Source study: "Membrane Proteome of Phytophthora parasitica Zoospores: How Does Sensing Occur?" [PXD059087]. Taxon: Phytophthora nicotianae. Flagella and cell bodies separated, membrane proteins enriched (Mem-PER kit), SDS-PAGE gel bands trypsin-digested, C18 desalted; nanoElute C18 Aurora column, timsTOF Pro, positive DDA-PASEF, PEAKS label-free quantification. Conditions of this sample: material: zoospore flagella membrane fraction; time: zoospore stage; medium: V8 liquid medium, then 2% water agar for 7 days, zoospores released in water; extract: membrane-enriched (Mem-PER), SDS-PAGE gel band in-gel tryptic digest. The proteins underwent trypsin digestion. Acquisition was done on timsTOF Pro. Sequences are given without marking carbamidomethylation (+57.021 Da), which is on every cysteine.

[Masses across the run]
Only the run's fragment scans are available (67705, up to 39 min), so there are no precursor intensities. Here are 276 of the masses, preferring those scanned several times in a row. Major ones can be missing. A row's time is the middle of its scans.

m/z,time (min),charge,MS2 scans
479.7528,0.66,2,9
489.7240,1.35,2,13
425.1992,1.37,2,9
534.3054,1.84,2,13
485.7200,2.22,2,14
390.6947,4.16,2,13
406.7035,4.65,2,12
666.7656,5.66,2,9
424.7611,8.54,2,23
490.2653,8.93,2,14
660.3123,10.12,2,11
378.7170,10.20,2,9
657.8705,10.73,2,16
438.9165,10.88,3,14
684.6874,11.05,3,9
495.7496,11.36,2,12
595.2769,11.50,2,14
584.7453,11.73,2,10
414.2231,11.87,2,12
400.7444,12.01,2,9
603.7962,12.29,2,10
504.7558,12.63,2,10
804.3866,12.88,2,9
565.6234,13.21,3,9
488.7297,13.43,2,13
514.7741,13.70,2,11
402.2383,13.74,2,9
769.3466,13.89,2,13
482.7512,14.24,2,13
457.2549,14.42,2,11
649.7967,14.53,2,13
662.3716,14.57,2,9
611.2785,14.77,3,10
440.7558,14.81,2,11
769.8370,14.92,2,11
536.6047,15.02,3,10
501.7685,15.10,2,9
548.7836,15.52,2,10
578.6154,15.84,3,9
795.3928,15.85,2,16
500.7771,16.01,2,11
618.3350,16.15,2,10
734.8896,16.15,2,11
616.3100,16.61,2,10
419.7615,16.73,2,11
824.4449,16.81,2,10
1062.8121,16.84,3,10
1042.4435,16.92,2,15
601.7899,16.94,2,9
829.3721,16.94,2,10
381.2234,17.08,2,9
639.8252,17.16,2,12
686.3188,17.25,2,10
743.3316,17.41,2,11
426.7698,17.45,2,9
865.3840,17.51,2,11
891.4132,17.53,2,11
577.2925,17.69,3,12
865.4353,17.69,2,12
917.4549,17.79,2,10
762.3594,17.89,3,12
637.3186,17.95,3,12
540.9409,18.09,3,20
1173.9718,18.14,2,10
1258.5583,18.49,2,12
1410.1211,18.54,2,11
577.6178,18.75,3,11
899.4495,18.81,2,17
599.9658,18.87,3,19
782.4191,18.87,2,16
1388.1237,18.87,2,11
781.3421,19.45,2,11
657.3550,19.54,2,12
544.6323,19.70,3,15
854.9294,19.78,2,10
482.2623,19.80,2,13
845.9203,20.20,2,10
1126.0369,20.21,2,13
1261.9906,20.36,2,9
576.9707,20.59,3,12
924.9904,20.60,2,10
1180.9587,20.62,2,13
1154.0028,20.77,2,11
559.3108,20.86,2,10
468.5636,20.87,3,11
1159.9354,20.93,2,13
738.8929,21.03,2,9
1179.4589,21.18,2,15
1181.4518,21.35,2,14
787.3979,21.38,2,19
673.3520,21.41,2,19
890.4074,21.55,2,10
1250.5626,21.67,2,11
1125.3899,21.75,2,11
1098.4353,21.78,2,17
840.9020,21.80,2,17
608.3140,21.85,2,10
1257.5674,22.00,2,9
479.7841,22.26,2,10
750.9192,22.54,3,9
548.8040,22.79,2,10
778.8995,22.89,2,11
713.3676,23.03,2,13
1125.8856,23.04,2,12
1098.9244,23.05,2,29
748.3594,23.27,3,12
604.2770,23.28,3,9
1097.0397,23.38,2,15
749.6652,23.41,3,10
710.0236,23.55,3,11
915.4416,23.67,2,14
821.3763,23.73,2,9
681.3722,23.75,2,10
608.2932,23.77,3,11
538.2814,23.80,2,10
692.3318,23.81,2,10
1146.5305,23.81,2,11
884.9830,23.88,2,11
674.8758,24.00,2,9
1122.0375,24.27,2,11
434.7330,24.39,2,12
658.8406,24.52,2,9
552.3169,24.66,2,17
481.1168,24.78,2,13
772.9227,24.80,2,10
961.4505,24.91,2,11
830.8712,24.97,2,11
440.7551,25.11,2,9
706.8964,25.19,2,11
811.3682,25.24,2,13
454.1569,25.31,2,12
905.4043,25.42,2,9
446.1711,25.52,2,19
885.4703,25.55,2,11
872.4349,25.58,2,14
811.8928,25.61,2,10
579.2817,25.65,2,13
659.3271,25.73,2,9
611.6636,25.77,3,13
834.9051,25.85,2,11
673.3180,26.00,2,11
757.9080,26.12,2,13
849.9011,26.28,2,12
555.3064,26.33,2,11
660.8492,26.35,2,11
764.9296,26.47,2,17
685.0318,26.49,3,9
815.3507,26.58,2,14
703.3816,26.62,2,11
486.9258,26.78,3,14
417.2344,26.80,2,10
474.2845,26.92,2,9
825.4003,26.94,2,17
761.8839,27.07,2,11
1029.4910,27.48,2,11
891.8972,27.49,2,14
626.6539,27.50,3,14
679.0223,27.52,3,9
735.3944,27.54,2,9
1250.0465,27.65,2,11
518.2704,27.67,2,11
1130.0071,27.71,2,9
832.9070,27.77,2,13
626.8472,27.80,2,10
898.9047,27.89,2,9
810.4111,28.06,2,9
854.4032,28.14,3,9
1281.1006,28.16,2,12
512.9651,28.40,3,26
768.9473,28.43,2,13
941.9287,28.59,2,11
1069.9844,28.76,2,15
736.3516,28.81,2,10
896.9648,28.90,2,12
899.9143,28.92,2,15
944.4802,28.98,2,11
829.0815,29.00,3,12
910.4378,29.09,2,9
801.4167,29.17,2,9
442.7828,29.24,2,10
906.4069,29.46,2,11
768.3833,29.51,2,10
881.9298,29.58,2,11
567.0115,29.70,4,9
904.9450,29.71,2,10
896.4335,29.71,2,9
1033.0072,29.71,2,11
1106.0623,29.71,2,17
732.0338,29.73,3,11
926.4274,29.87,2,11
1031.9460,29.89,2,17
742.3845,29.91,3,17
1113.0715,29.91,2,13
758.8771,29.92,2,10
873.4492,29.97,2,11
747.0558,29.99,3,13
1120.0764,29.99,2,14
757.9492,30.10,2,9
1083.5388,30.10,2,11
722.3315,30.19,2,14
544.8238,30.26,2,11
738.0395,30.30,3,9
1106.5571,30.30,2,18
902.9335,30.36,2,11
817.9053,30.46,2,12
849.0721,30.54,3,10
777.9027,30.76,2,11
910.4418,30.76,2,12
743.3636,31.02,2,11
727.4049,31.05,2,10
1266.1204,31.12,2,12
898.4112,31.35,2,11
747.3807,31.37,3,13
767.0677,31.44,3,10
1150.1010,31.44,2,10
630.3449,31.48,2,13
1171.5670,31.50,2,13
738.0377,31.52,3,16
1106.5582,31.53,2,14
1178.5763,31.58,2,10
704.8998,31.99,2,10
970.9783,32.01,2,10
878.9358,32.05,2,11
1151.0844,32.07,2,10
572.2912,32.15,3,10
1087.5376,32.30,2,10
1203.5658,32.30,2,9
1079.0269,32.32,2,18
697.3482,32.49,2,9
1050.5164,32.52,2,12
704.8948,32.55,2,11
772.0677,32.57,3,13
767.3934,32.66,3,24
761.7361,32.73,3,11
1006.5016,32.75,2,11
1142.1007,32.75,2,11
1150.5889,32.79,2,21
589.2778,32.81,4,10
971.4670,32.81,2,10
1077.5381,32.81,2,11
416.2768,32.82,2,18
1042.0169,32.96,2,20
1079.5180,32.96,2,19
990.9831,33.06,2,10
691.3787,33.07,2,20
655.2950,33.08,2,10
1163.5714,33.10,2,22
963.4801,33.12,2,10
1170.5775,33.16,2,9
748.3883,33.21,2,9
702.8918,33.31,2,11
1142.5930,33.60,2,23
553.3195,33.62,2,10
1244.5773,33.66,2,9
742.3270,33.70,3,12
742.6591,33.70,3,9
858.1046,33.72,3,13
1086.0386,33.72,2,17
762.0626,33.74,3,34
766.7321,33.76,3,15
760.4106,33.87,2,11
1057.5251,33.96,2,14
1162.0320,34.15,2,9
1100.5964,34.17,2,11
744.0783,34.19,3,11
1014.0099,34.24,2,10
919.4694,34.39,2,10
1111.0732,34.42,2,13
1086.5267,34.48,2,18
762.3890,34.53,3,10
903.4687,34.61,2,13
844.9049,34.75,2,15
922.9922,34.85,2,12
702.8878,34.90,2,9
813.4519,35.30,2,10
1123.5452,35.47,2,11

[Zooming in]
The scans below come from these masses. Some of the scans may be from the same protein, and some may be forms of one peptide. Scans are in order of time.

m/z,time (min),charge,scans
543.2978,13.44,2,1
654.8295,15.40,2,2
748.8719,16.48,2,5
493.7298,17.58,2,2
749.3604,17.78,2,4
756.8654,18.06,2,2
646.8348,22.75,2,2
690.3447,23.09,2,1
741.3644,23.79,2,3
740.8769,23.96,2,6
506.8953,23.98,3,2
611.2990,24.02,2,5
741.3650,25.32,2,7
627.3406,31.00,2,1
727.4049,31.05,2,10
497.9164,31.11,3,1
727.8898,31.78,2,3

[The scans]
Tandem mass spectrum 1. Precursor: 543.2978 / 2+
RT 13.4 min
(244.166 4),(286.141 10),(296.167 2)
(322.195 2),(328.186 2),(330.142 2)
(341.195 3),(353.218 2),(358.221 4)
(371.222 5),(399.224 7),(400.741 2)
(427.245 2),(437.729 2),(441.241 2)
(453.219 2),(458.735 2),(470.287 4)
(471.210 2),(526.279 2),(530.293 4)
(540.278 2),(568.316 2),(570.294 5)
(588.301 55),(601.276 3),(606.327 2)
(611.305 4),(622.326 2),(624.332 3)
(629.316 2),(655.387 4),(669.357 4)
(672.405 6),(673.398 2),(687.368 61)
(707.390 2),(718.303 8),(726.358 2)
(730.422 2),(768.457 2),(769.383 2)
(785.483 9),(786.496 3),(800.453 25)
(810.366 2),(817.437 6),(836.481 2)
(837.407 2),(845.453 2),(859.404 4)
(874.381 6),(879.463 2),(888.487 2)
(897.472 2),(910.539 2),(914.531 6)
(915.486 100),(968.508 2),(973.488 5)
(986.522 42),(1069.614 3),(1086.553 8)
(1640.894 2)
Candidate sequences:
1) VADLVTENPK | 0.99
Protein: Secreted protein (AM587_10007727, A0A0W8CTG8)
Identified fragments: {"y_2": 244.166, "b_3": 286.141, "int(DLV)": 328.186, "b_4": 399.224, "y_5-H2O": 570.294, "y_5": 588.301, "y_6-H2O": 669.357, "y_6": 687.368, "y_7": 800.453, "y_8-H2O": 897.472, "y_8": 915.486, "y_9-H2O": 968.508, "y_9": 986.522}

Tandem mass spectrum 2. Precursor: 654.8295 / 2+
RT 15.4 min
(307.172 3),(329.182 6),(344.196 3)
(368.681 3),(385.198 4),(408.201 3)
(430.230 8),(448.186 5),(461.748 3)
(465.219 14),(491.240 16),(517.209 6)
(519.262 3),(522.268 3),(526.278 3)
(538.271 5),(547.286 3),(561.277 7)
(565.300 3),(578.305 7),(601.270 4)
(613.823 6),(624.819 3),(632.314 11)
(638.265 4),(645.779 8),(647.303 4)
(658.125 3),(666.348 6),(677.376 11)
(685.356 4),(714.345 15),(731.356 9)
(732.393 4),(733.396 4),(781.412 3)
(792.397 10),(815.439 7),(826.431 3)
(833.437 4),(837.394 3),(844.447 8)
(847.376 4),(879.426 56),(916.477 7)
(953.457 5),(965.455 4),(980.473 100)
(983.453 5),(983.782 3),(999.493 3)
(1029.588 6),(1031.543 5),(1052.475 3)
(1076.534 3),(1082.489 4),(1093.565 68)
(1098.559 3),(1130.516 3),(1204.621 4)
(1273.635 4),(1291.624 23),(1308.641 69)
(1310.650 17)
Candidate sequences:
1) SQITSDVIGNM(+15.99)K | 0.99
Protein: Secreted protein (AM587_10007727, A0A0W8CTG8)
Identified fragments: {"b_3": 329.182, "y_3-CH4SO": 344.196, "y_3": 408.201, "b_4": 430.230, "y_4-NH3": 448.186, "y_4": 465.219, "y_10-H2O(2+)": 538.271, "y_10(2+)": 547.286, "y_5-NH3": 561.277, "y_5": 578.305, "y_6": 677.376, "b_7-NH3": 714.345, "b_7": 731.356, "y_7": 792.397, "b_8-H2O": 826.431, "b_8": 844.447, "y_8": 879.426, "y_9-CH4SO": 916.477, "y_9": 980.473, "y_10-NH3": 1076.534, "y_10": 1093.565}

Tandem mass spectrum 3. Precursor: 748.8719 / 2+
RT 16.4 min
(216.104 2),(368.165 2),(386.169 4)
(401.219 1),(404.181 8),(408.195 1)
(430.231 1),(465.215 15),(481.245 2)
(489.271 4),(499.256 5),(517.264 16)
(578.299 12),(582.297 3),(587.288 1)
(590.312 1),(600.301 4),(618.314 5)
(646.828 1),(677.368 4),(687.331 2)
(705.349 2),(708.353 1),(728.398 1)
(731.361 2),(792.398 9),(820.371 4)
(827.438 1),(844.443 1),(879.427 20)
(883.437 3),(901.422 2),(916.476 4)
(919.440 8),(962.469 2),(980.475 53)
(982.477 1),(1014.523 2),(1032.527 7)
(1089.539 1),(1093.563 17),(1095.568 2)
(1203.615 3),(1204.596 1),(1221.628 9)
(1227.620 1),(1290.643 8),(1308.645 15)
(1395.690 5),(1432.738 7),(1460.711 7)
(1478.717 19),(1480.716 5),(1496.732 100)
Relative to scan 2, this peptide measures about 188.08 Da heavier. Shared peaks include scan 2's y_3, y_4, y_5, y_6, y_7, y_8, y_9 and y_10. Moved by the same mass: that scan's b_3 to 517.264 (b_5 here), b_4 to 618.314 (b_6 here), b_7 to 919.440 (b_9 here), b_8 to 1032.527 (b_10 here).
Candidate sequences:
1) TSSQITSDVIGNM(+15.99)K | 0.99
Protein: Secreted protein (AM587_10007727, A0A0W8CTG8)
Identified fragments: {"b_4-H2O": 386.169, "y_4-CH4SO": 401.219, "b_4": 404.181, "y_3": 408.195, "int(SQIT)": 430.231, "y_4": 465.215, "a_5": 489.271, "b_5-H2O": 499.256, "b_5": 517.264, "y_5": 578.299, "b_6-H2O": 600.301, "b_6": 618.314, "y_6": 677.368, "b_7-H2O": 687.331, "b_7": 705.349, "y_7-CH4SO": 728.398, "y_7": 792.398, "b_8": 820.371, "y_8": 879.427, "b_9-H2O": 901.422, "y_9-CH4SO": 916.476, "b_9": 919.440, "y_9-H2O": 962.469, "y_9": 980.475, "b_10-H2O": 1014.523, "b_10": 1032.527, "b_11": 1089.539, "y_10": 1093.563, "y_11-H2O": 1203.615, "y_11-NH3": 1204.596, "y_11": 1221.628, "y_12-H2O": 1290.643, "y_12": 1308.645, "y_13": 1395.690, "prec": 1496.732}

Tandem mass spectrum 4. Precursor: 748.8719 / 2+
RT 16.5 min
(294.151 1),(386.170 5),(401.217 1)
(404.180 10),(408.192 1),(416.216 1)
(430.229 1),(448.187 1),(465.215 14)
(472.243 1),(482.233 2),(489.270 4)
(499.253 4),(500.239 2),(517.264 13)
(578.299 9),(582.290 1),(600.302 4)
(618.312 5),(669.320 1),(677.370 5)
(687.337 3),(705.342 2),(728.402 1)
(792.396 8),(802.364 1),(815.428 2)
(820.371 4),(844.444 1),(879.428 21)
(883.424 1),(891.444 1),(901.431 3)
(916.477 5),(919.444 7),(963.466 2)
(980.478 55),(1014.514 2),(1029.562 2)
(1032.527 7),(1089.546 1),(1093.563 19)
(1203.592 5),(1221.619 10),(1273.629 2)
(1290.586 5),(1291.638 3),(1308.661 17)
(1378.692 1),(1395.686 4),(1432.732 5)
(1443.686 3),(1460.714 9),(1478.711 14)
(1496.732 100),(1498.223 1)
Same precursor as scan 3 and at about the same time. Shared peaks include scan 3's y_6, y_7, y_8, y_9, y_10, y_11, y_12 and y_13.
Candidate sequences:
1) TSSQITSDVIGNM(+15.99)K | 0.99
Protein: Secreted protein (AM587_10007727, A0A0W8CTG8)
Identified fragments: {"y_2": 294.151, "b_4-H2O": 386.170, "y_4-CH4SO": 401.217, "b_4": 404.180, "y_3": 408.192, "int(SSQI)": 416.216, "int(SQIT)": 430.229, "y_4-NH3": 448.187, "y_4": 465.215, "y_9-NH3(2+)": 482.233, "a_5": 489.270, "b_5-H2O": 499.253, "b_5-NH3": 500.239, "b_5": 517.264, "y_5": 578.299, "b_6-H2O": 600.302, "b_6": 618.312, "y_6": 677.370, "b_7-H2O": 687.337, "b_7": 705.342, "y_7-CH4SO": 728.402, "y_7": 792.396, "b_8-H2O": 802.364, "y_8-CH4SO": 815.428, "b_8": 820.371, "y_8": 879.428, "a_9": 891.444, "b_9-H2O": 901.431, "y_9-CH4SO": 916.477, "b_9": 919.444, "y_9": 980.478, "b_10-H2O": 1014.514, "y_10-CH4SO": 1029.562, "b_10": 1032.527, "b_11": 1089.546, "y_10": 1093.563, "b_12": 1203.592, "y_11": 1221.619, "y_12-NH3": 1291.638, "y_12": 1308.661, "y_13": 1395.686, "prec": 1496.732}

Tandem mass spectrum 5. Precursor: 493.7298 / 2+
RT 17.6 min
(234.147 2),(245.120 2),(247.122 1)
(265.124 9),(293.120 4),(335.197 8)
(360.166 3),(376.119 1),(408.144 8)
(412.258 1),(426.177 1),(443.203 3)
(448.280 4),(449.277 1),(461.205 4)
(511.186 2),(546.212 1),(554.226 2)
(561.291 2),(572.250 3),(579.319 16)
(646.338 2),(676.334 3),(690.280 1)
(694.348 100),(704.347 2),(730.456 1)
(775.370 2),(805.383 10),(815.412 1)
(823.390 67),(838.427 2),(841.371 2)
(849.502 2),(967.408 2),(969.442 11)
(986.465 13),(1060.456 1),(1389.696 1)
Candidate sequences:
1) YEDMLTSK | 0.99
Protein: Secreted protein (AM587_10007727, A0A0W8CTG8)
Identified fragments: {"y_2": 234.147, "a_2": 265.124, "b_2": 293.120, "y_3": 335.197, "int(EDM)": 376.119, "b_3": 408.144, "y_4": 448.280, "y_5": 579.319, "y_6-H2O": 676.334, "y_6": 694.348, "y_7-H2O": 805.383, "y_7": 823.390}

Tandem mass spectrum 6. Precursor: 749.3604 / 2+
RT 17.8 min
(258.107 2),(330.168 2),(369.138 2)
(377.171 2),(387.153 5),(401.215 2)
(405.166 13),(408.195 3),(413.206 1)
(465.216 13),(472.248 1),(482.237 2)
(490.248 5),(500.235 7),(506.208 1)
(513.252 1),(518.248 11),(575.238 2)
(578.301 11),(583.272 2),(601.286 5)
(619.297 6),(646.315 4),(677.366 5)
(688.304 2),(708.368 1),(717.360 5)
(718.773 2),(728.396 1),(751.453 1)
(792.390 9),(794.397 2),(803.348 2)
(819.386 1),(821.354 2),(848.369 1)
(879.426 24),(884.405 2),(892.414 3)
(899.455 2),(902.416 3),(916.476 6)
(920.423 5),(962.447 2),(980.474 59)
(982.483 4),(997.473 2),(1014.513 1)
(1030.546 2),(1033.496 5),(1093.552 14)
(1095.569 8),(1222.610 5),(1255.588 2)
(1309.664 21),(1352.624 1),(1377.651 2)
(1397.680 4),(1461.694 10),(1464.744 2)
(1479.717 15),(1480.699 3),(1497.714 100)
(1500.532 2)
Compared with scan 3, this peptide measures about 0.98 Da heavier. The peaks in common include scan 3's y_3, y_4, y_5, y_6, y_7, y_8, y_9 and y_10. Shifted by that mass: that scan's b_4 to 405.166, b_5 to 518.248, b_6 to 619.297, b_8 to 821.354, b_9 to 920.423.
Candidate sequences:
1) TSSQ(+0.98)ITSDVIGNM(+15.99)K | 0.99
Protein: Secreted protein (AM587_10007727, A0A0W8CTG8)
Identified fragments: {"b_3-H2O": 258.107, "int(SQ(+0.98)I)": 330.168, "b_4-H2O": 387.153, "y_4-CH4SO": 401.215, "b_4": 405.166, "y_3": 408.195, "y_4": 465.216, "b_5-H2O": 500.235, "b_5": 518.248, "y_5": 578.301, "b_6-H2O": 601.286, "b_6": 619.297, "y_12-H2O(2+)": 646.315, "y_6": 677.366, "b_7-H2O": 688.304, "prec-CH4SO(2+)": 717.360, "y_7-CH4SO": 728.396, "y_7": 792.390, "b_8-H2O": 803.348, "b_8": 821.354, "y_8": 879.426, "b_9-H2O": 902.416, "y_9-CH4SO": 916.476, "b_9": 920.423, "y_9-H2O": 962.447, "y_9": 980.474, "b_10": 1033.496, "y_10": 1093.552, "y_11": 1222.610, "prec": 1497.714}

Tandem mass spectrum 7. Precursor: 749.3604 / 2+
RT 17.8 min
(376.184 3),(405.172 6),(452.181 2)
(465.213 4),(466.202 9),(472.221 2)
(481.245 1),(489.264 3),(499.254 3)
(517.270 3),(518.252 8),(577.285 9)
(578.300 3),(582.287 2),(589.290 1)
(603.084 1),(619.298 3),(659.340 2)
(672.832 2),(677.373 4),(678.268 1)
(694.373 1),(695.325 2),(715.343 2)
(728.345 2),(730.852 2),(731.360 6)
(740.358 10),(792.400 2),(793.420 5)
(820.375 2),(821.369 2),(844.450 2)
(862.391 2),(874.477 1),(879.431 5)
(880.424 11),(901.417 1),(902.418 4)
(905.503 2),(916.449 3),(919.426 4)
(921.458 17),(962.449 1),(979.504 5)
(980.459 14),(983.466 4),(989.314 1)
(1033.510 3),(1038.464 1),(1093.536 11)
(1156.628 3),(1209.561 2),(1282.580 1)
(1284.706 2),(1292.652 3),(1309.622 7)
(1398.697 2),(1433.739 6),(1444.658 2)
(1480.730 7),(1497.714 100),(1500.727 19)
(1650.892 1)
Same precursor as scan 6 and at about the same time. Shared peaks include scan 6's b_10, y_4, y_5, y_6, y_7, y_8, y_9 and y_10.
Candidate sequences:
1) TSSQ(+0.98)ITSDVIGNM(+15.99)K | 0.95
Protein: Secreted protein (AM587_10007727, A0A0W8CTG8)
Identified fragments: {"b_4": 405.172, "y_4": 465.213, "b_5": 518.252, "y_5": 578.300, "b_6": 619.298, "y_6": 677.373, "prec-H2O(2+)": 740.358, "y_7": 792.400, "b_8": 821.369, "y_8-NH3": 862.391, "y_8": 879.431, "b_9-H2O": 902.418, "y_9-H2O": 962.449, "y_9": 980.459, "b_10": 1033.510, "y_10": 1093.536, "y_12": 1309.622, "prec": 1497.714}

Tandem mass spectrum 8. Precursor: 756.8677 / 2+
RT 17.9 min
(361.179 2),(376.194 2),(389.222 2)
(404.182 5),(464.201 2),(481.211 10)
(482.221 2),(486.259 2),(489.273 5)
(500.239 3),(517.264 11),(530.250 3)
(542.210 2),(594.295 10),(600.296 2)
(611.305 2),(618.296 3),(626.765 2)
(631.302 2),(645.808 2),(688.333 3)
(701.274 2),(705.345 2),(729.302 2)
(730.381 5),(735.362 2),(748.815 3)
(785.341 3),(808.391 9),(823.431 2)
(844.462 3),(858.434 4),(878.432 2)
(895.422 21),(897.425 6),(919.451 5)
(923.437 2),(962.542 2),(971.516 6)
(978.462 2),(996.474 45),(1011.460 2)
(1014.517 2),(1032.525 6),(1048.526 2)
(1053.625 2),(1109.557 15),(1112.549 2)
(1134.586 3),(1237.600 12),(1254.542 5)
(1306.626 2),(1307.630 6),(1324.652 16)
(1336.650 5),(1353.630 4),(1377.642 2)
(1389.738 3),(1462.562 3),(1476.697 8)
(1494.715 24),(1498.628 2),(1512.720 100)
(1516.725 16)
Relative to scan 3, the neutral mass is about 15.99 Da heavier. Recurring here: scan 3's b_4, b_5, b_7, b_9 and b_10. Shifted by that mass: scan 3's y_4 to 481.211, y_5 to 594.295, y_7 to 808.391, y_8 to 895.422, y_9 to 996.474.
Candidate sequences:
1) TSSQITSDVIGNM(+31.99)K | 0.85
Protein: Secreted protein (AM587_10007727, A0A0W8CTG8)
Identified fragments: {"b_4": 404.182, "y_4": 481.211, "a_5": 489.273, "b_5-NH3": 500.239, "b_5": 517.264, "y_5": 594.295, "b_6-H2O": 600.296, "b_7": 705.345, "y_7": 808.391, "y_8": 895.422, "b_9": 919.451, "y_9-H2O": 978.462, "y_9": 996.474, "b_10-H2O": 1014.517, "b_10": 1032.525, "y_10": 1109.557, "y_12-H2O": 1306.626, "y_12-NH3": 1307.630, "y_12": 1324.652, "prec": 1512.720}

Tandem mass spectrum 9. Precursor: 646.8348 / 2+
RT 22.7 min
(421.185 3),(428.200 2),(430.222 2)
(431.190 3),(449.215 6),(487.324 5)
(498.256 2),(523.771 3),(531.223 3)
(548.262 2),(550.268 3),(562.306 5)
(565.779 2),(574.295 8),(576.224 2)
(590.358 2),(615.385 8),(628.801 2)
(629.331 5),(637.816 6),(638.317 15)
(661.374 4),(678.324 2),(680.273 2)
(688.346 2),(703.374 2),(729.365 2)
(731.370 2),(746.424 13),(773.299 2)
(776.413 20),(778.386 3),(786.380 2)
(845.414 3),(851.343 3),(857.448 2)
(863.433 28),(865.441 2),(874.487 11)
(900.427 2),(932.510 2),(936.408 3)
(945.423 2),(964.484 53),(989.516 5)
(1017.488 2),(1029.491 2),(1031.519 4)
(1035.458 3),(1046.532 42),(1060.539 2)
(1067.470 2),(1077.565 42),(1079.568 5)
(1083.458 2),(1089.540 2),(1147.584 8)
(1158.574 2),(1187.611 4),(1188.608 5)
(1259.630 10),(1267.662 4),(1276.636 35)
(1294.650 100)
Relative to scan 2, this peptide measures about 15.99 Da lighter. Shared peaks include scan 2's b_7. Moved by the same mass: scan 2's y_5 to 562.306, y_6 to 661.374, y_7 to 776.413, y_8 to 863.433, y_9 to 964.484.
Candidate sequences:
1) SQITSDVIGNMK | 0.99
Protein: Secreted protein (AM587_10007727, A0A0W8CTG8)
Identified fragments: {"y_4": 449.215, "y_5": 562.306, "prec-NH3(2+)": 638.317, "y_6": 661.374, "b_7": 731.370, "y_7": 776.413, "y_8-H2O": 845.414, "y_8": 863.433, "y_9": 964.484, "y_10-NH3": 1060.539, "y_10": 1077.565, "y_11-H2O": 1187.611, "y_11-NH3": 1188.608}

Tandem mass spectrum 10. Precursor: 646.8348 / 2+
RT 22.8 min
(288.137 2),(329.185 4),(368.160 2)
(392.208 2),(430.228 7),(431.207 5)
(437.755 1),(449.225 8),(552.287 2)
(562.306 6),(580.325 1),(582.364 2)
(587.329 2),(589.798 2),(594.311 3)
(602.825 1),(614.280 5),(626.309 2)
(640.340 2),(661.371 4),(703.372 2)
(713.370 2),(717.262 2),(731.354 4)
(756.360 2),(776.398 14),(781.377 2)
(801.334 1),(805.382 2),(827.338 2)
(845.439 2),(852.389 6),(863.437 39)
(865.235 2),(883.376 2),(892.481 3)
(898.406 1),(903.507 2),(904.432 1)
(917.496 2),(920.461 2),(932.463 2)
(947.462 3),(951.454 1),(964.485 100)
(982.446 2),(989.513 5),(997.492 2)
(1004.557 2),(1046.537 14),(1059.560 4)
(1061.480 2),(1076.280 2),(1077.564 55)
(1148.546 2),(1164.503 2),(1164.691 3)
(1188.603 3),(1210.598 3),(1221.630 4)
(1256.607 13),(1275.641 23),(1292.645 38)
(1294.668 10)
The same precursor as scan 9 and at about the same time. Shared peaks include that scan's b_7, y_4, y_5, y_6, y_7, y_8, y_9 and y_10.
Candidate sequences:
1) SQITSDVIGNMK | 0.99
Protein: Secreted protein (AM587_10007727, A0A0W8CTG8)
Identified fragments: {"b_3": 329.185, "b_4": 430.228, "y_4-H2O": 431.207, "y_4": 449.225, "y_5": 562.306, "y_11-H2O(2+)": 594.311, "b_6-H2O": 614.280, "y_6": 661.371, "b_7": 731.354, "y_7": 776.398, "y_8-H2O": 845.439, "y_8": 863.437, "y_9-NH3": 947.462, "y_9": 964.485, "b_10-H2O": 997.492, "y_10-H2O": 1059.560, "y_10": 1077.564, "y_11-NH3": 1188.603}

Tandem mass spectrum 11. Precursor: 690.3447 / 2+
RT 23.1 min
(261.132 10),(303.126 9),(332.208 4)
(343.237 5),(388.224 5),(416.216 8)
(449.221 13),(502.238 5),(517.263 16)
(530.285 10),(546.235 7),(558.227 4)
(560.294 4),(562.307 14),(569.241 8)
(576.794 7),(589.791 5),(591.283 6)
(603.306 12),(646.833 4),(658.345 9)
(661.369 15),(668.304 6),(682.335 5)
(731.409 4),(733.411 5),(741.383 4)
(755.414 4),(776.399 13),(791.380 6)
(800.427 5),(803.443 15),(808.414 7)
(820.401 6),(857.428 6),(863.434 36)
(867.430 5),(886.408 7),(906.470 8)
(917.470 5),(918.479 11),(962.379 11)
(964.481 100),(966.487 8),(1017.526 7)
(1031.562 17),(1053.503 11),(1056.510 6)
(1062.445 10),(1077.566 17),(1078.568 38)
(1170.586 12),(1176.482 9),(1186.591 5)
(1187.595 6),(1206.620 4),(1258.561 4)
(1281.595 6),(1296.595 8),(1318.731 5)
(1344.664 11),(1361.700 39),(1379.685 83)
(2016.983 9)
Against scan 9, this peptide measures about 87.02 Da heavier. Shared peaks include that scan's y_4, y_5, y_6, y_7, y_8, y_9 and y_10.
Candidate sequences:
1) SSQITSDVIGNMK | 0.99
Protein: Secreted protein (AM587_10007727, A0A0W8CTG8)
Identified fragments: {"a_4": 388.224, "b_4": 416.216, "y_4": 449.221, "b_5": 517.263, "y_10-H2O(2+)": 530.285, "y_5": 562.307, "y_12(2+)": 646.833, "y_6": 661.369, "y_7": 776.399, "y_8": 863.434, "y_9": 964.481, "y_10": 1077.566, "prec": 1379.685}

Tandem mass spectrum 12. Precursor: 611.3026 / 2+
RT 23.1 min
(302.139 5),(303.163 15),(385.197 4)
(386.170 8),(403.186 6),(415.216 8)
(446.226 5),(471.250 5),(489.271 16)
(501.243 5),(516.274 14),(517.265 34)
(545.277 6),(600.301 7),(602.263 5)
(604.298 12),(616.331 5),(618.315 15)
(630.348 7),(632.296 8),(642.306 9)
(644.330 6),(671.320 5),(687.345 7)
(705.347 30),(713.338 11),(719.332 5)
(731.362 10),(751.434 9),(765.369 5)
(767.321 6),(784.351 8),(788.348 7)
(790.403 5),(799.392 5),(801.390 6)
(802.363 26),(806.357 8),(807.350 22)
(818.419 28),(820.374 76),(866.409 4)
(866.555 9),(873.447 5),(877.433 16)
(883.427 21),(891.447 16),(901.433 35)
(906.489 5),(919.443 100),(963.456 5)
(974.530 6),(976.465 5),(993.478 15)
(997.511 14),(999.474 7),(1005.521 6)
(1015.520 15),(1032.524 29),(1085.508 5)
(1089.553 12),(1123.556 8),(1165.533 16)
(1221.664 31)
Compared with scan 3, this peptide measures about 275.14 Da lighter. Recurring here: scan 3's b_5, b_6, b_7, b_8, b_9, b_10 and b_11. Moved by the same mass: scan 3's y_8 to 604.298 (y_6 here).
Candidate sequences:
1) TSSQITSDVIGN | 0.99
Protein: Secreted protein (AM587_10007727, A0A0W8CTG8)
Identified fragments: {"int(SDV)": 302.139, "b_4-H2O": 386.170, "int(TSDV)": 403.186, "a_5": 489.271, "b_5": 517.265, "b_6-H2O": 600.301, "y_6": 604.298, "b_6": 618.315, "b_7": 705.347, "b_8-H2O": 802.363, "b_8": 820.374, "a_9": 891.447, "b_9-H2O": 901.433, "b_9": 919.443, "y_10-H2O": 1015.520, "b_10": 1032.524, "b_11": 1089.553}

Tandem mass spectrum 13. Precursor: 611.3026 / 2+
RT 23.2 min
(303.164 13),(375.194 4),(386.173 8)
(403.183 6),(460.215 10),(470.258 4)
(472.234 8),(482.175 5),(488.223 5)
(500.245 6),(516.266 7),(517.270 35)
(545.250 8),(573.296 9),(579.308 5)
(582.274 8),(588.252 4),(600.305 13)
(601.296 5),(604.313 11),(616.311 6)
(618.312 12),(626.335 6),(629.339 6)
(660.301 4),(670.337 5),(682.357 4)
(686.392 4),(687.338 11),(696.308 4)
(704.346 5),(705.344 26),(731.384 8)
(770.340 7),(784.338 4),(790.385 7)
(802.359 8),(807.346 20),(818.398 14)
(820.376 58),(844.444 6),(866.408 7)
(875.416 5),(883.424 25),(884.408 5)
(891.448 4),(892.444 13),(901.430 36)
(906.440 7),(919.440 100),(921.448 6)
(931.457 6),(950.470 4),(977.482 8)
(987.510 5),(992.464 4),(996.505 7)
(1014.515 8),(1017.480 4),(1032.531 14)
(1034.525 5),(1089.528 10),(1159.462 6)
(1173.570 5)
The same precursor as scan 12 and at about the same time. Recurring here: that scan's b_5, b_6, b_7, b_8, b_9 and b_10.
Candidate sequences:
1) TSSQITSDVIGN | 0.99
Protein: Secreted protein (AM587_10007727, A0A0W8CTG8)
Identified fragments: {"y_3": 303.164, "b_4-H2O": 386.173, "int(TSDV)": 403.183, "b_5-NH3": 500.245, "b_5": 517.270, "b_6-H2O": 600.305, "b_6": 618.312, "b_7-H2O": 687.338, "b_7": 705.344, "b_8-H2O": 802.359, "b_8": 820.376, "a_9": 891.448, "b_9-H2O": 901.430, "b_9": 919.440, "b_10-H2O": 1014.515, "b_10": 1032.531, "b_11": 1089.528}

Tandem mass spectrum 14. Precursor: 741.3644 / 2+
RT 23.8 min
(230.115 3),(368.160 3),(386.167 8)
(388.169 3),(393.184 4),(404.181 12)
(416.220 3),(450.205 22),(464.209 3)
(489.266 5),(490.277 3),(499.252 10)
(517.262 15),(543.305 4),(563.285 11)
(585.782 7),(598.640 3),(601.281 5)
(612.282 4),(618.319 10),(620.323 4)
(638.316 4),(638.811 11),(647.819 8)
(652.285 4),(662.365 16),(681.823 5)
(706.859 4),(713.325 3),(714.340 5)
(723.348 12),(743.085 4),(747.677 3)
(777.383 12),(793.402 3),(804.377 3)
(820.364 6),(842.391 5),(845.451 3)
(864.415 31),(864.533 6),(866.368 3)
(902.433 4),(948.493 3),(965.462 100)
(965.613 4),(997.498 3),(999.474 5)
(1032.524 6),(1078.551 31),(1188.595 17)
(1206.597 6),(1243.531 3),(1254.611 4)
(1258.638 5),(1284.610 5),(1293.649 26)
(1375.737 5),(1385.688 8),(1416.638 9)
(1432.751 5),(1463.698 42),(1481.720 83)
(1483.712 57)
Relative to scan 3, this peptide measures about 15.01 Da lighter. Recurring here: that scan's b_4, b_5, b_6, b_8 and b_10. Moved by the same mass: scan 3's y_3 to 393.184, y_4 to 450.205, y_5 to 563.285, y_6 to 662.365, y_7 to 777.383.
Candidate sequences:
1) TSSQITSDVIGN(+0.98)MK | 0.95
Protein: Secreted protein (AM587_10007727, A0A0W8CTG8)
Identified fragments: {"b_4-H2O": 386.167, "y_3": 393.184, "b_4": 404.181, "y_4": 450.205, "a_5": 489.266, "b_5-H2O": 499.252, "b_5": 517.262, "y_5": 563.285, "b_6-NH3": 601.281, "b_6": 618.319, "y_12-H2O(2+)": 638.316, "y_12-NH3(2+)": 638.811, "y_6": 662.365, "y_13-H2O(2+)": 681.823, "y_7": 777.383, "b_8": 820.364, "y_8": 864.415, "y_9": 965.462, "b_10": 1032.524, "y_10": 1078.551, "y_11-H2O": 1188.595, "y_11": 1206.597, "y_12": 1293.649, "prec": 1481.720}

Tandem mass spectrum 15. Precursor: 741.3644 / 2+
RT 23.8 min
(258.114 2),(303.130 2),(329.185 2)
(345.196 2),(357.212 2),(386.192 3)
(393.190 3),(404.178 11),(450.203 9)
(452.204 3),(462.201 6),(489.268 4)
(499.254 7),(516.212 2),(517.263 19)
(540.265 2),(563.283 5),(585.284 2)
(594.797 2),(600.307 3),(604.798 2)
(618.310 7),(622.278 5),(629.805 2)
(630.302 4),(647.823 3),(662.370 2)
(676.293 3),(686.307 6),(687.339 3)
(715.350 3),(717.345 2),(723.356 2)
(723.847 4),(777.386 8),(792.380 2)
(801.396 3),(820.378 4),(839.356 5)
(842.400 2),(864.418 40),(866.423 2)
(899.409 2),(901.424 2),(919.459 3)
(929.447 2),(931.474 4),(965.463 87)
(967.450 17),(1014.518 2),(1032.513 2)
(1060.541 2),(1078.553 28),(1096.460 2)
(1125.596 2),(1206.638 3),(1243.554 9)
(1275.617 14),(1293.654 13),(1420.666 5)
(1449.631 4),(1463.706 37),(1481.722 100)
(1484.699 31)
Same precursor as scan 14 and at about the same time. Recurring here: scan 14's b_10, y_4, y_5, y_7, y_8, y_9, y_10 and y_12.
Candidate sequences:
1) TSSQITSDVIGN(+0.98)MK | 0.90
Protein: Secreted protein (AM587_10007727, A0A0W8CTG8)
Identified fragments: {"int(SSQ)": 303.130, "int(SQI)": 329.185, "b_4": 404.178, "y_4": 450.203, "a_5": 489.268, "b_5-H2O": 499.254, "b_5": 517.263, "y_5": 563.283, "y_11-H2O(2+)": 594.797, "b_6-H2O": 600.307, "b_6": 618.310, "b_7-H2O": 687.339, "y_7": 777.386, "a_8": 792.380, "b_8": 820.378, "y_8": 864.418, "b_9-H2O": 901.424, "y_9": 965.463, "b_10-H2O": 1014.518, "b_10": 1032.513, "y_10-H2O": 1060.541, "y_10": 1078.553, "y_12-H2O": 1275.617, "y_12": 1293.654, "prec": 1481.722}

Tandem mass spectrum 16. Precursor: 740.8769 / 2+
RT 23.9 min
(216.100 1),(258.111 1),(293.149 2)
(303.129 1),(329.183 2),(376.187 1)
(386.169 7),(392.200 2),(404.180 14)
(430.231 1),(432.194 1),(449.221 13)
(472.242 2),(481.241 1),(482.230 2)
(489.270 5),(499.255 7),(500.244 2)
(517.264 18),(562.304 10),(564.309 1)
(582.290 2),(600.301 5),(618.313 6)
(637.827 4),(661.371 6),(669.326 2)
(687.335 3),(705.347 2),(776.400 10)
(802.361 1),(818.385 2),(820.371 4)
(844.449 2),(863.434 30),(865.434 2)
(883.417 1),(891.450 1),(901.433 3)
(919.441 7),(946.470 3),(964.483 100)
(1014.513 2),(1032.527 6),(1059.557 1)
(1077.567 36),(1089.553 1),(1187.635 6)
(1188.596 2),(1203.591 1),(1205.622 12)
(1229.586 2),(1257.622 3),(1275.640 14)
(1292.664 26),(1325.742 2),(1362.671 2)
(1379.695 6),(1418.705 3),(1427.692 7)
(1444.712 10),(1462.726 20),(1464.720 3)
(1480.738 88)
Against scan 14, the neutral mass is about 0.98 Da lighter. Shared peaks include scan 14's b_4, b_5, b_6, b_8 and b_10. Shifted by that mass: that scan's y_3 to 392.200, y_4 to 449.221, y_5 to 562.304, y_7 to 776.400, y_8 to 863.434.
Candidate sequences:
1) TSSQITSDVIGNMK | 0.99
Protein: Secreted protein (AM587_10007727, A0A0W8CTG8)
Identified fragments: {"int(SQ)": 216.100, "b_3-H2O": 258.111, "int(SSQ)": 303.129, "int(SQI)": 329.183, "a_4": 376.187, "b_4-H2O": 386.169, "y_3": 392.200, "b_4": 404.180, "int(SQIT)": 430.231, "y_4-NH3": 432.194, "y_4": 449.221, "a_5": 489.270, "b_5-H2O": 499.255, "b_5-NH3": 500.244, "b_5": 517.264, "y_5": 562.304, "b_6-H2O": 600.301, "b_6": 618.313, "y_12-H2O(2+)": 637.827, "y_6": 661.371, "b_7-H2O": 687.335, "b_7": 705.347, "y_7": 776.400, "b_8-H2O": 802.361, "b_8": 820.371, "y_8": 863.434, "a_9": 891.450, "b_9-H2O": 901.433, "b_9": 919.441, "y_9-H2O": 946.470, "y_9": 964.483, "b_10-H2O": 1014.513, "b_10": 1032.527, "y_10-H2O": 1059.557, "y_10": 1077.567, "b_11": 1089.553, "y_11-NH3": 1188.596, "b_12": 1203.591, "y_11": 1205.622, "y_12-NH3": 1275.640, "y_12": 1292.664, "y_13-NH3": 1362.671, "y_13": 1379.695, "prec": 1480.738}

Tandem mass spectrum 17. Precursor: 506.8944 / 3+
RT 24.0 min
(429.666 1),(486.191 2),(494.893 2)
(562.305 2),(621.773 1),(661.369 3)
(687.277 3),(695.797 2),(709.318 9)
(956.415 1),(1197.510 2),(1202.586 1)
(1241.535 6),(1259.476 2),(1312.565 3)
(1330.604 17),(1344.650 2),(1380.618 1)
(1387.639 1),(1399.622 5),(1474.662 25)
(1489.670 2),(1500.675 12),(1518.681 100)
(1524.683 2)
Candidate sequences:
1) TSSQITSDVIGNMK plus a calcium ion in place of two protons (+37.947 Da), site not determined | 0.40
Protein: Secreted protein (AM587_10007727, A0A0W8CTG8), if the peptide is right
Identified fragments: {"y_5": 562.305, "y_6": 661.369, "y_13(2+)": 709.318, "b_12": 1241.535, "y_12-H2O": 1312.565, "y_12": 1330.604, "y_13-H2O": 1399.622, "prec": 1518.681}

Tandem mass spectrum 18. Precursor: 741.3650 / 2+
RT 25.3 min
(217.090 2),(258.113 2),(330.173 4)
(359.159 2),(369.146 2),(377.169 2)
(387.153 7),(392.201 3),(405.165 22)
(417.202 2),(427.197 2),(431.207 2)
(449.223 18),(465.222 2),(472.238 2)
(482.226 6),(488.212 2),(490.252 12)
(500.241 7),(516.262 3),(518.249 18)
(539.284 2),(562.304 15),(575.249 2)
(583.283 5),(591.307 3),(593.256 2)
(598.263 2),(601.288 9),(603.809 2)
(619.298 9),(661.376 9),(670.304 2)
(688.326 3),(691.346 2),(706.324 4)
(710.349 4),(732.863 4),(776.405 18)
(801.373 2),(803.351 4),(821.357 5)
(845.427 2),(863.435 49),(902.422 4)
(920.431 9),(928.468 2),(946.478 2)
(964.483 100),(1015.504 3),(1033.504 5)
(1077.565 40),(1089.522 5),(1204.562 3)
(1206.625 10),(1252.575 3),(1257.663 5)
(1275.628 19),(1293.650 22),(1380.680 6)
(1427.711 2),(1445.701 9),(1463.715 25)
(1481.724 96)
Relative to scan 16, this peptide measures about 0.98 Da heavier. The peaks in common include scan 16's y_3, y_4, y_5, y_6, y_7, y_8, y_9 and y_10. Moved by the same mass: scan 16's b_4 to 405.165, b_5 to 518.249, b_6 to 619.298, b_7 to 706.324, b_8 to 821.357.
Candidate sequences:
1) TSSQ(+0.98)ITSDVIGNMK | 0.99
Protein: Secreted protein (AM587_10007727, A0A0W8CTG8)
Identified fragments: {"b_3-H2O": 258.113, "a_4": 377.169, "b_4-H2O": 387.153, "y_3": 392.201, "b_4": 405.165, "int(SSQ(+0.98)I)": 417.202, "y_4-H2O": 431.207, "y_4": 449.223, "a_5": 490.252, "b_5-H2O": 500.241, "b_5": 518.249, "y_10(2+)": 539.284, "y_5": 562.304, "b_6-H2O": 601.288, "y_11(2+)": 603.809, "b_6": 619.298, "y_6": 661.376, "b_7-H2O": 688.326, "b_7": 706.324, "prec-NH3(2+)": 732.863, "y_7": 776.405, "b_8-H2O": 803.351, "b_8": 821.357, "y_8-H2O": 845.427, "y_8": 863.435, "b_9-H2O": 902.422, "b_9": 920.431, "y_9-H2O": 946.478, "y_9": 964.483, "b_10-H2O": 1015.504, "b_10": 1033.504, "y_10": 1077.565, "b_12": 1204.562, "y_11": 1206.625, "y_12-H2O": 1275.628, "y_12": 1293.650, "y_13": 1380.680, "prec": 1481.724}

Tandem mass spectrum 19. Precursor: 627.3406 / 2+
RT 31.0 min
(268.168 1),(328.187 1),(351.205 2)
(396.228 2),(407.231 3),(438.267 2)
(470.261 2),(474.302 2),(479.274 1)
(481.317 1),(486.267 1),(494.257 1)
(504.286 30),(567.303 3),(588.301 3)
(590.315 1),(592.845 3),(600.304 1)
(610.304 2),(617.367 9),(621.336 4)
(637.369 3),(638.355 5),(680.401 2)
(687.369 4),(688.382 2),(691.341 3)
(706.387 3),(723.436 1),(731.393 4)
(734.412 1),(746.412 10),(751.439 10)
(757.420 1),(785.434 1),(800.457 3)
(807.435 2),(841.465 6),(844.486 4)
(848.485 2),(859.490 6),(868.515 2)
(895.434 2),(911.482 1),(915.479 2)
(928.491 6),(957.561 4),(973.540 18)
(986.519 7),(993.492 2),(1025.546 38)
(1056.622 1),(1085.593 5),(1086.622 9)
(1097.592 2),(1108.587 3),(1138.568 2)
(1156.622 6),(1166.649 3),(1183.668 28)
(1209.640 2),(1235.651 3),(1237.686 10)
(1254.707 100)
Against scan 1, this peptide measures about 168.09 Da heavier. Recurring here: that scan's y_5, y_6, y_7, y_8 and y_9.
Candidate sequences:
1) PAVADLVTENPK | 0.90
Protein: Secreted protein (AM587_10007727, A0A0W8CTG8)
Identified fragments: {"b_3": 268.168, "y_5": 588.301, "y_6": 687.369, "y_7": 800.457, "y_8": 915.479, "y_9": 986.519, "b_10-NH3": 993.492, "y_10": 1085.593, "y_11": 1156.622}

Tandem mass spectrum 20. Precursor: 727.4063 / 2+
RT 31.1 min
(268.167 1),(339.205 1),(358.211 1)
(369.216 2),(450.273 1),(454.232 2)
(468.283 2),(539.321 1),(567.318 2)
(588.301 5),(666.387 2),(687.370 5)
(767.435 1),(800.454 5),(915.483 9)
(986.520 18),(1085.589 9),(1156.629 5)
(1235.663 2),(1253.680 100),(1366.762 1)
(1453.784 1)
Compared with scan 19, the neutral mass is about 200.13 Da heavier. The peaks in common include that scan's y_5, y_6, y_7, y_8, y_9, y_10 and y_11.
Candidate sequences:
1) SLPAVADLVTENPK | 0.99
Protein: Secreted protein (AM587_10007727, A0A0W8CTG8)
Identified fragments: {"int(PAV)": 268.167, "int(PAVA)": 339.205, "y_3": 358.211, "b_4": 369.216, "b_5-H2O": 450.273, "int(PAVAD)": 454.232, "b_5": 468.283, "b_6": 539.321, "int(PAVADL)": 567.318, "y_5": 588.301, "y_6": 687.370, "b_8": 767.435, "y_7": 800.454, "y_8": 915.483, "y_9": 986.520, "y_10": 1085.589, "y_11": 1156.629, "y_12-H2O": 1235.663, "y_12": 1253.680, "y_13": 1366.762}

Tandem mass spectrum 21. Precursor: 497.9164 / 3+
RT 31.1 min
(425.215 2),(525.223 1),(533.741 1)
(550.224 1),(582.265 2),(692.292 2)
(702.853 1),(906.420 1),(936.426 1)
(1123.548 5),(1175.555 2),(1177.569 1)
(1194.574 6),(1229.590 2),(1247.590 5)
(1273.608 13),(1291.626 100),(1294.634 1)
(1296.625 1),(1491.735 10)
Candidate sequences:
1) SLPAVADLVTENPK with a calcium ion in place of two protons (+37.947 Da); the site is not settled | 0.40
Protein: Secreted protein (AM587_10007727, A0A0W8CTG8), if the peptide is right
Identified fragments: {"b_7": 692.292, "y_13(2+)": 702.853, "y_10": 1123.548, "y_11": 1194.574, "y_12-H2O": 1273.608, "y_12": 1291.626, "prec": 1491.735}

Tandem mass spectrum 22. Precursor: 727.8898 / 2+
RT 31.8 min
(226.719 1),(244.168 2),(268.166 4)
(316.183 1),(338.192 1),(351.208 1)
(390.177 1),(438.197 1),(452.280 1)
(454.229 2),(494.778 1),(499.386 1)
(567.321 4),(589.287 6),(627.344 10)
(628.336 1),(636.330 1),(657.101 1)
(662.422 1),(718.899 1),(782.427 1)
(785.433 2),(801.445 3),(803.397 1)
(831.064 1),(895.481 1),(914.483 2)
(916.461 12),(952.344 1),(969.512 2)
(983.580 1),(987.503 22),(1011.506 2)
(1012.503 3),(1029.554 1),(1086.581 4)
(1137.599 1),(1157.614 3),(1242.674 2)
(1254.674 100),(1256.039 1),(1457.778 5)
Relative to scan 20, the neutral mass is about 0.97 Da heavier. Moved by the same mass: scan 20's y_8 to 916.461, y_9 to 987.503, y_11 to 1157.614, y_12 to 1254.674.
Candidate sequences:
1) SLPAVADLVTEN(+0.98)PK | 0.95
Protein: Secreted protein (AM587_10007727, A0A0W8CTG8)
Identified fragments: {"y_2": 244.168, "int(PAV)": 268.166, "b_4-H2O": 351.208, "int(PAVADL)": 567.321, "y_5": 589.287, "b_7-H2O": 636.330, "prec-H2O(2+)": 718.899, "y_7": 801.445, "y_8": 916.461, "y_9-H2O": 969.512, "y_9": 987.503, "y_10": 1086.581, "y_11": 1157.614, "y_12": 1254.674}

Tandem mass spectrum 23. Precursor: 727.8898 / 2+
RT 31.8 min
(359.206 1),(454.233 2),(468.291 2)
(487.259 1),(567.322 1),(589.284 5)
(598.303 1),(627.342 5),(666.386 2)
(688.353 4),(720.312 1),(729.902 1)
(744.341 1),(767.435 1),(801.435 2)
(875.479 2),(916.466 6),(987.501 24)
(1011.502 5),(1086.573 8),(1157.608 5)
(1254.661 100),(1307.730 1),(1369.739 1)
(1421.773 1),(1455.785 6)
The same precursor as scan 22 and at about the same time. Shared peaks include that scan's y_5, y_7, y_8, y_9, y_10, y_11 and y_12.
Candidate sequences:
1) SLPAVADLVTEN(+0.98)PK | 0.75
Protein: Secreted protein (AM587_10007727, A0A0W8CTG8), if the peptide is right
Identified fragments: {"int(PAVAD)": 454.233, "y_5": 589.284, "y_6": 688.353, "b_8": 767.435, "y_7": 801.435, "y_8": 916.466, "y_9": 987.501, "y_10": 1086.573, "y_11": 1157.608, "y_12": 1254.661}

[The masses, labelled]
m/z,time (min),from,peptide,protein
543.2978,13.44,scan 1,VADLVTENPK,Secreted protein (A0A0W8CTG8)
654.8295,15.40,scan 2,SQITSDVIGNM(+15.99)K,Secreted protein (A0A0W8CTG8)
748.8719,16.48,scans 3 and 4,TSSQITSDVIGNM(+15.99)K,Secreted protein (A0A0W8CTG8)
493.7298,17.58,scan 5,YEDMLTSK,Secreted protein (A0A0W8CTG8)
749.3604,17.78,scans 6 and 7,TSSQ(+0.98)ITSDVIGNM(+15.99)K,Secreted protein (A0A0W8CTG8)
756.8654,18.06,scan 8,TSSQITSDVIGNM(+31.99)K,Secreted protein (A0A0W8CTG8)
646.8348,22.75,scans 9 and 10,SQITSDVIGNMK,Secreted protein (A0A0W8CTG8)
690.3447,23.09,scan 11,SSQITSDVIGNMK,Secreted protein (A0A0W8CTG8)
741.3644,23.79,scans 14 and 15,TSSQITSDVIGN(+0.98)MK,Secreted protein (A0A0W8CTG8)
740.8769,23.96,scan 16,TSSQITSDVIGNMK,Secreted protein (A0A0W8CTG8)
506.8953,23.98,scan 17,TSSQITSDVIGNMK with a calcium ion in place of two protons (+37.947 Da) (unlocalised) (only a guess),"Secreted protein (A0A0W8CTG8), if the peptide is right"
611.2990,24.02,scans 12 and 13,TSSQITSDVIGN,Secreted protein (A0A0W8CTG8)
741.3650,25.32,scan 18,TSSQ(+0.98)ITSDVIGNMK,Secreted protein (A0A0W8CTG8)
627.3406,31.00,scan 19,PAVADLVTENPK,Secreted protein (A0A0W8CTG8)
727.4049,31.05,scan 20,SLPAVADLVTENPK,Secreted protein (A0A0W8CTG8)
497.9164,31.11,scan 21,SLPAVADLVTENPK with a calcium ion in place of two protons (+37.947 Da); the site is not settled (only a guess),"Secreted protein (A0A0W8CTG8), if the peptide is right"
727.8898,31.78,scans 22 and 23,SLPAVADLVTEN(+0.98)PK,Secreted protein (A0A0W8CTG8)

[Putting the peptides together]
- Scans 1, 2, 3, 4, 5, 6, 7, 8, 9, 10, 11, 12, 13, 14, 15, 16, 18, 19, 20 and 22: 8 peptides of Secreted protein (AM587_10007727, A0A0W8CTG8). These scans cover residues 314-349 of its 457 residues. Scans 17, 21 and 23 may belong here too.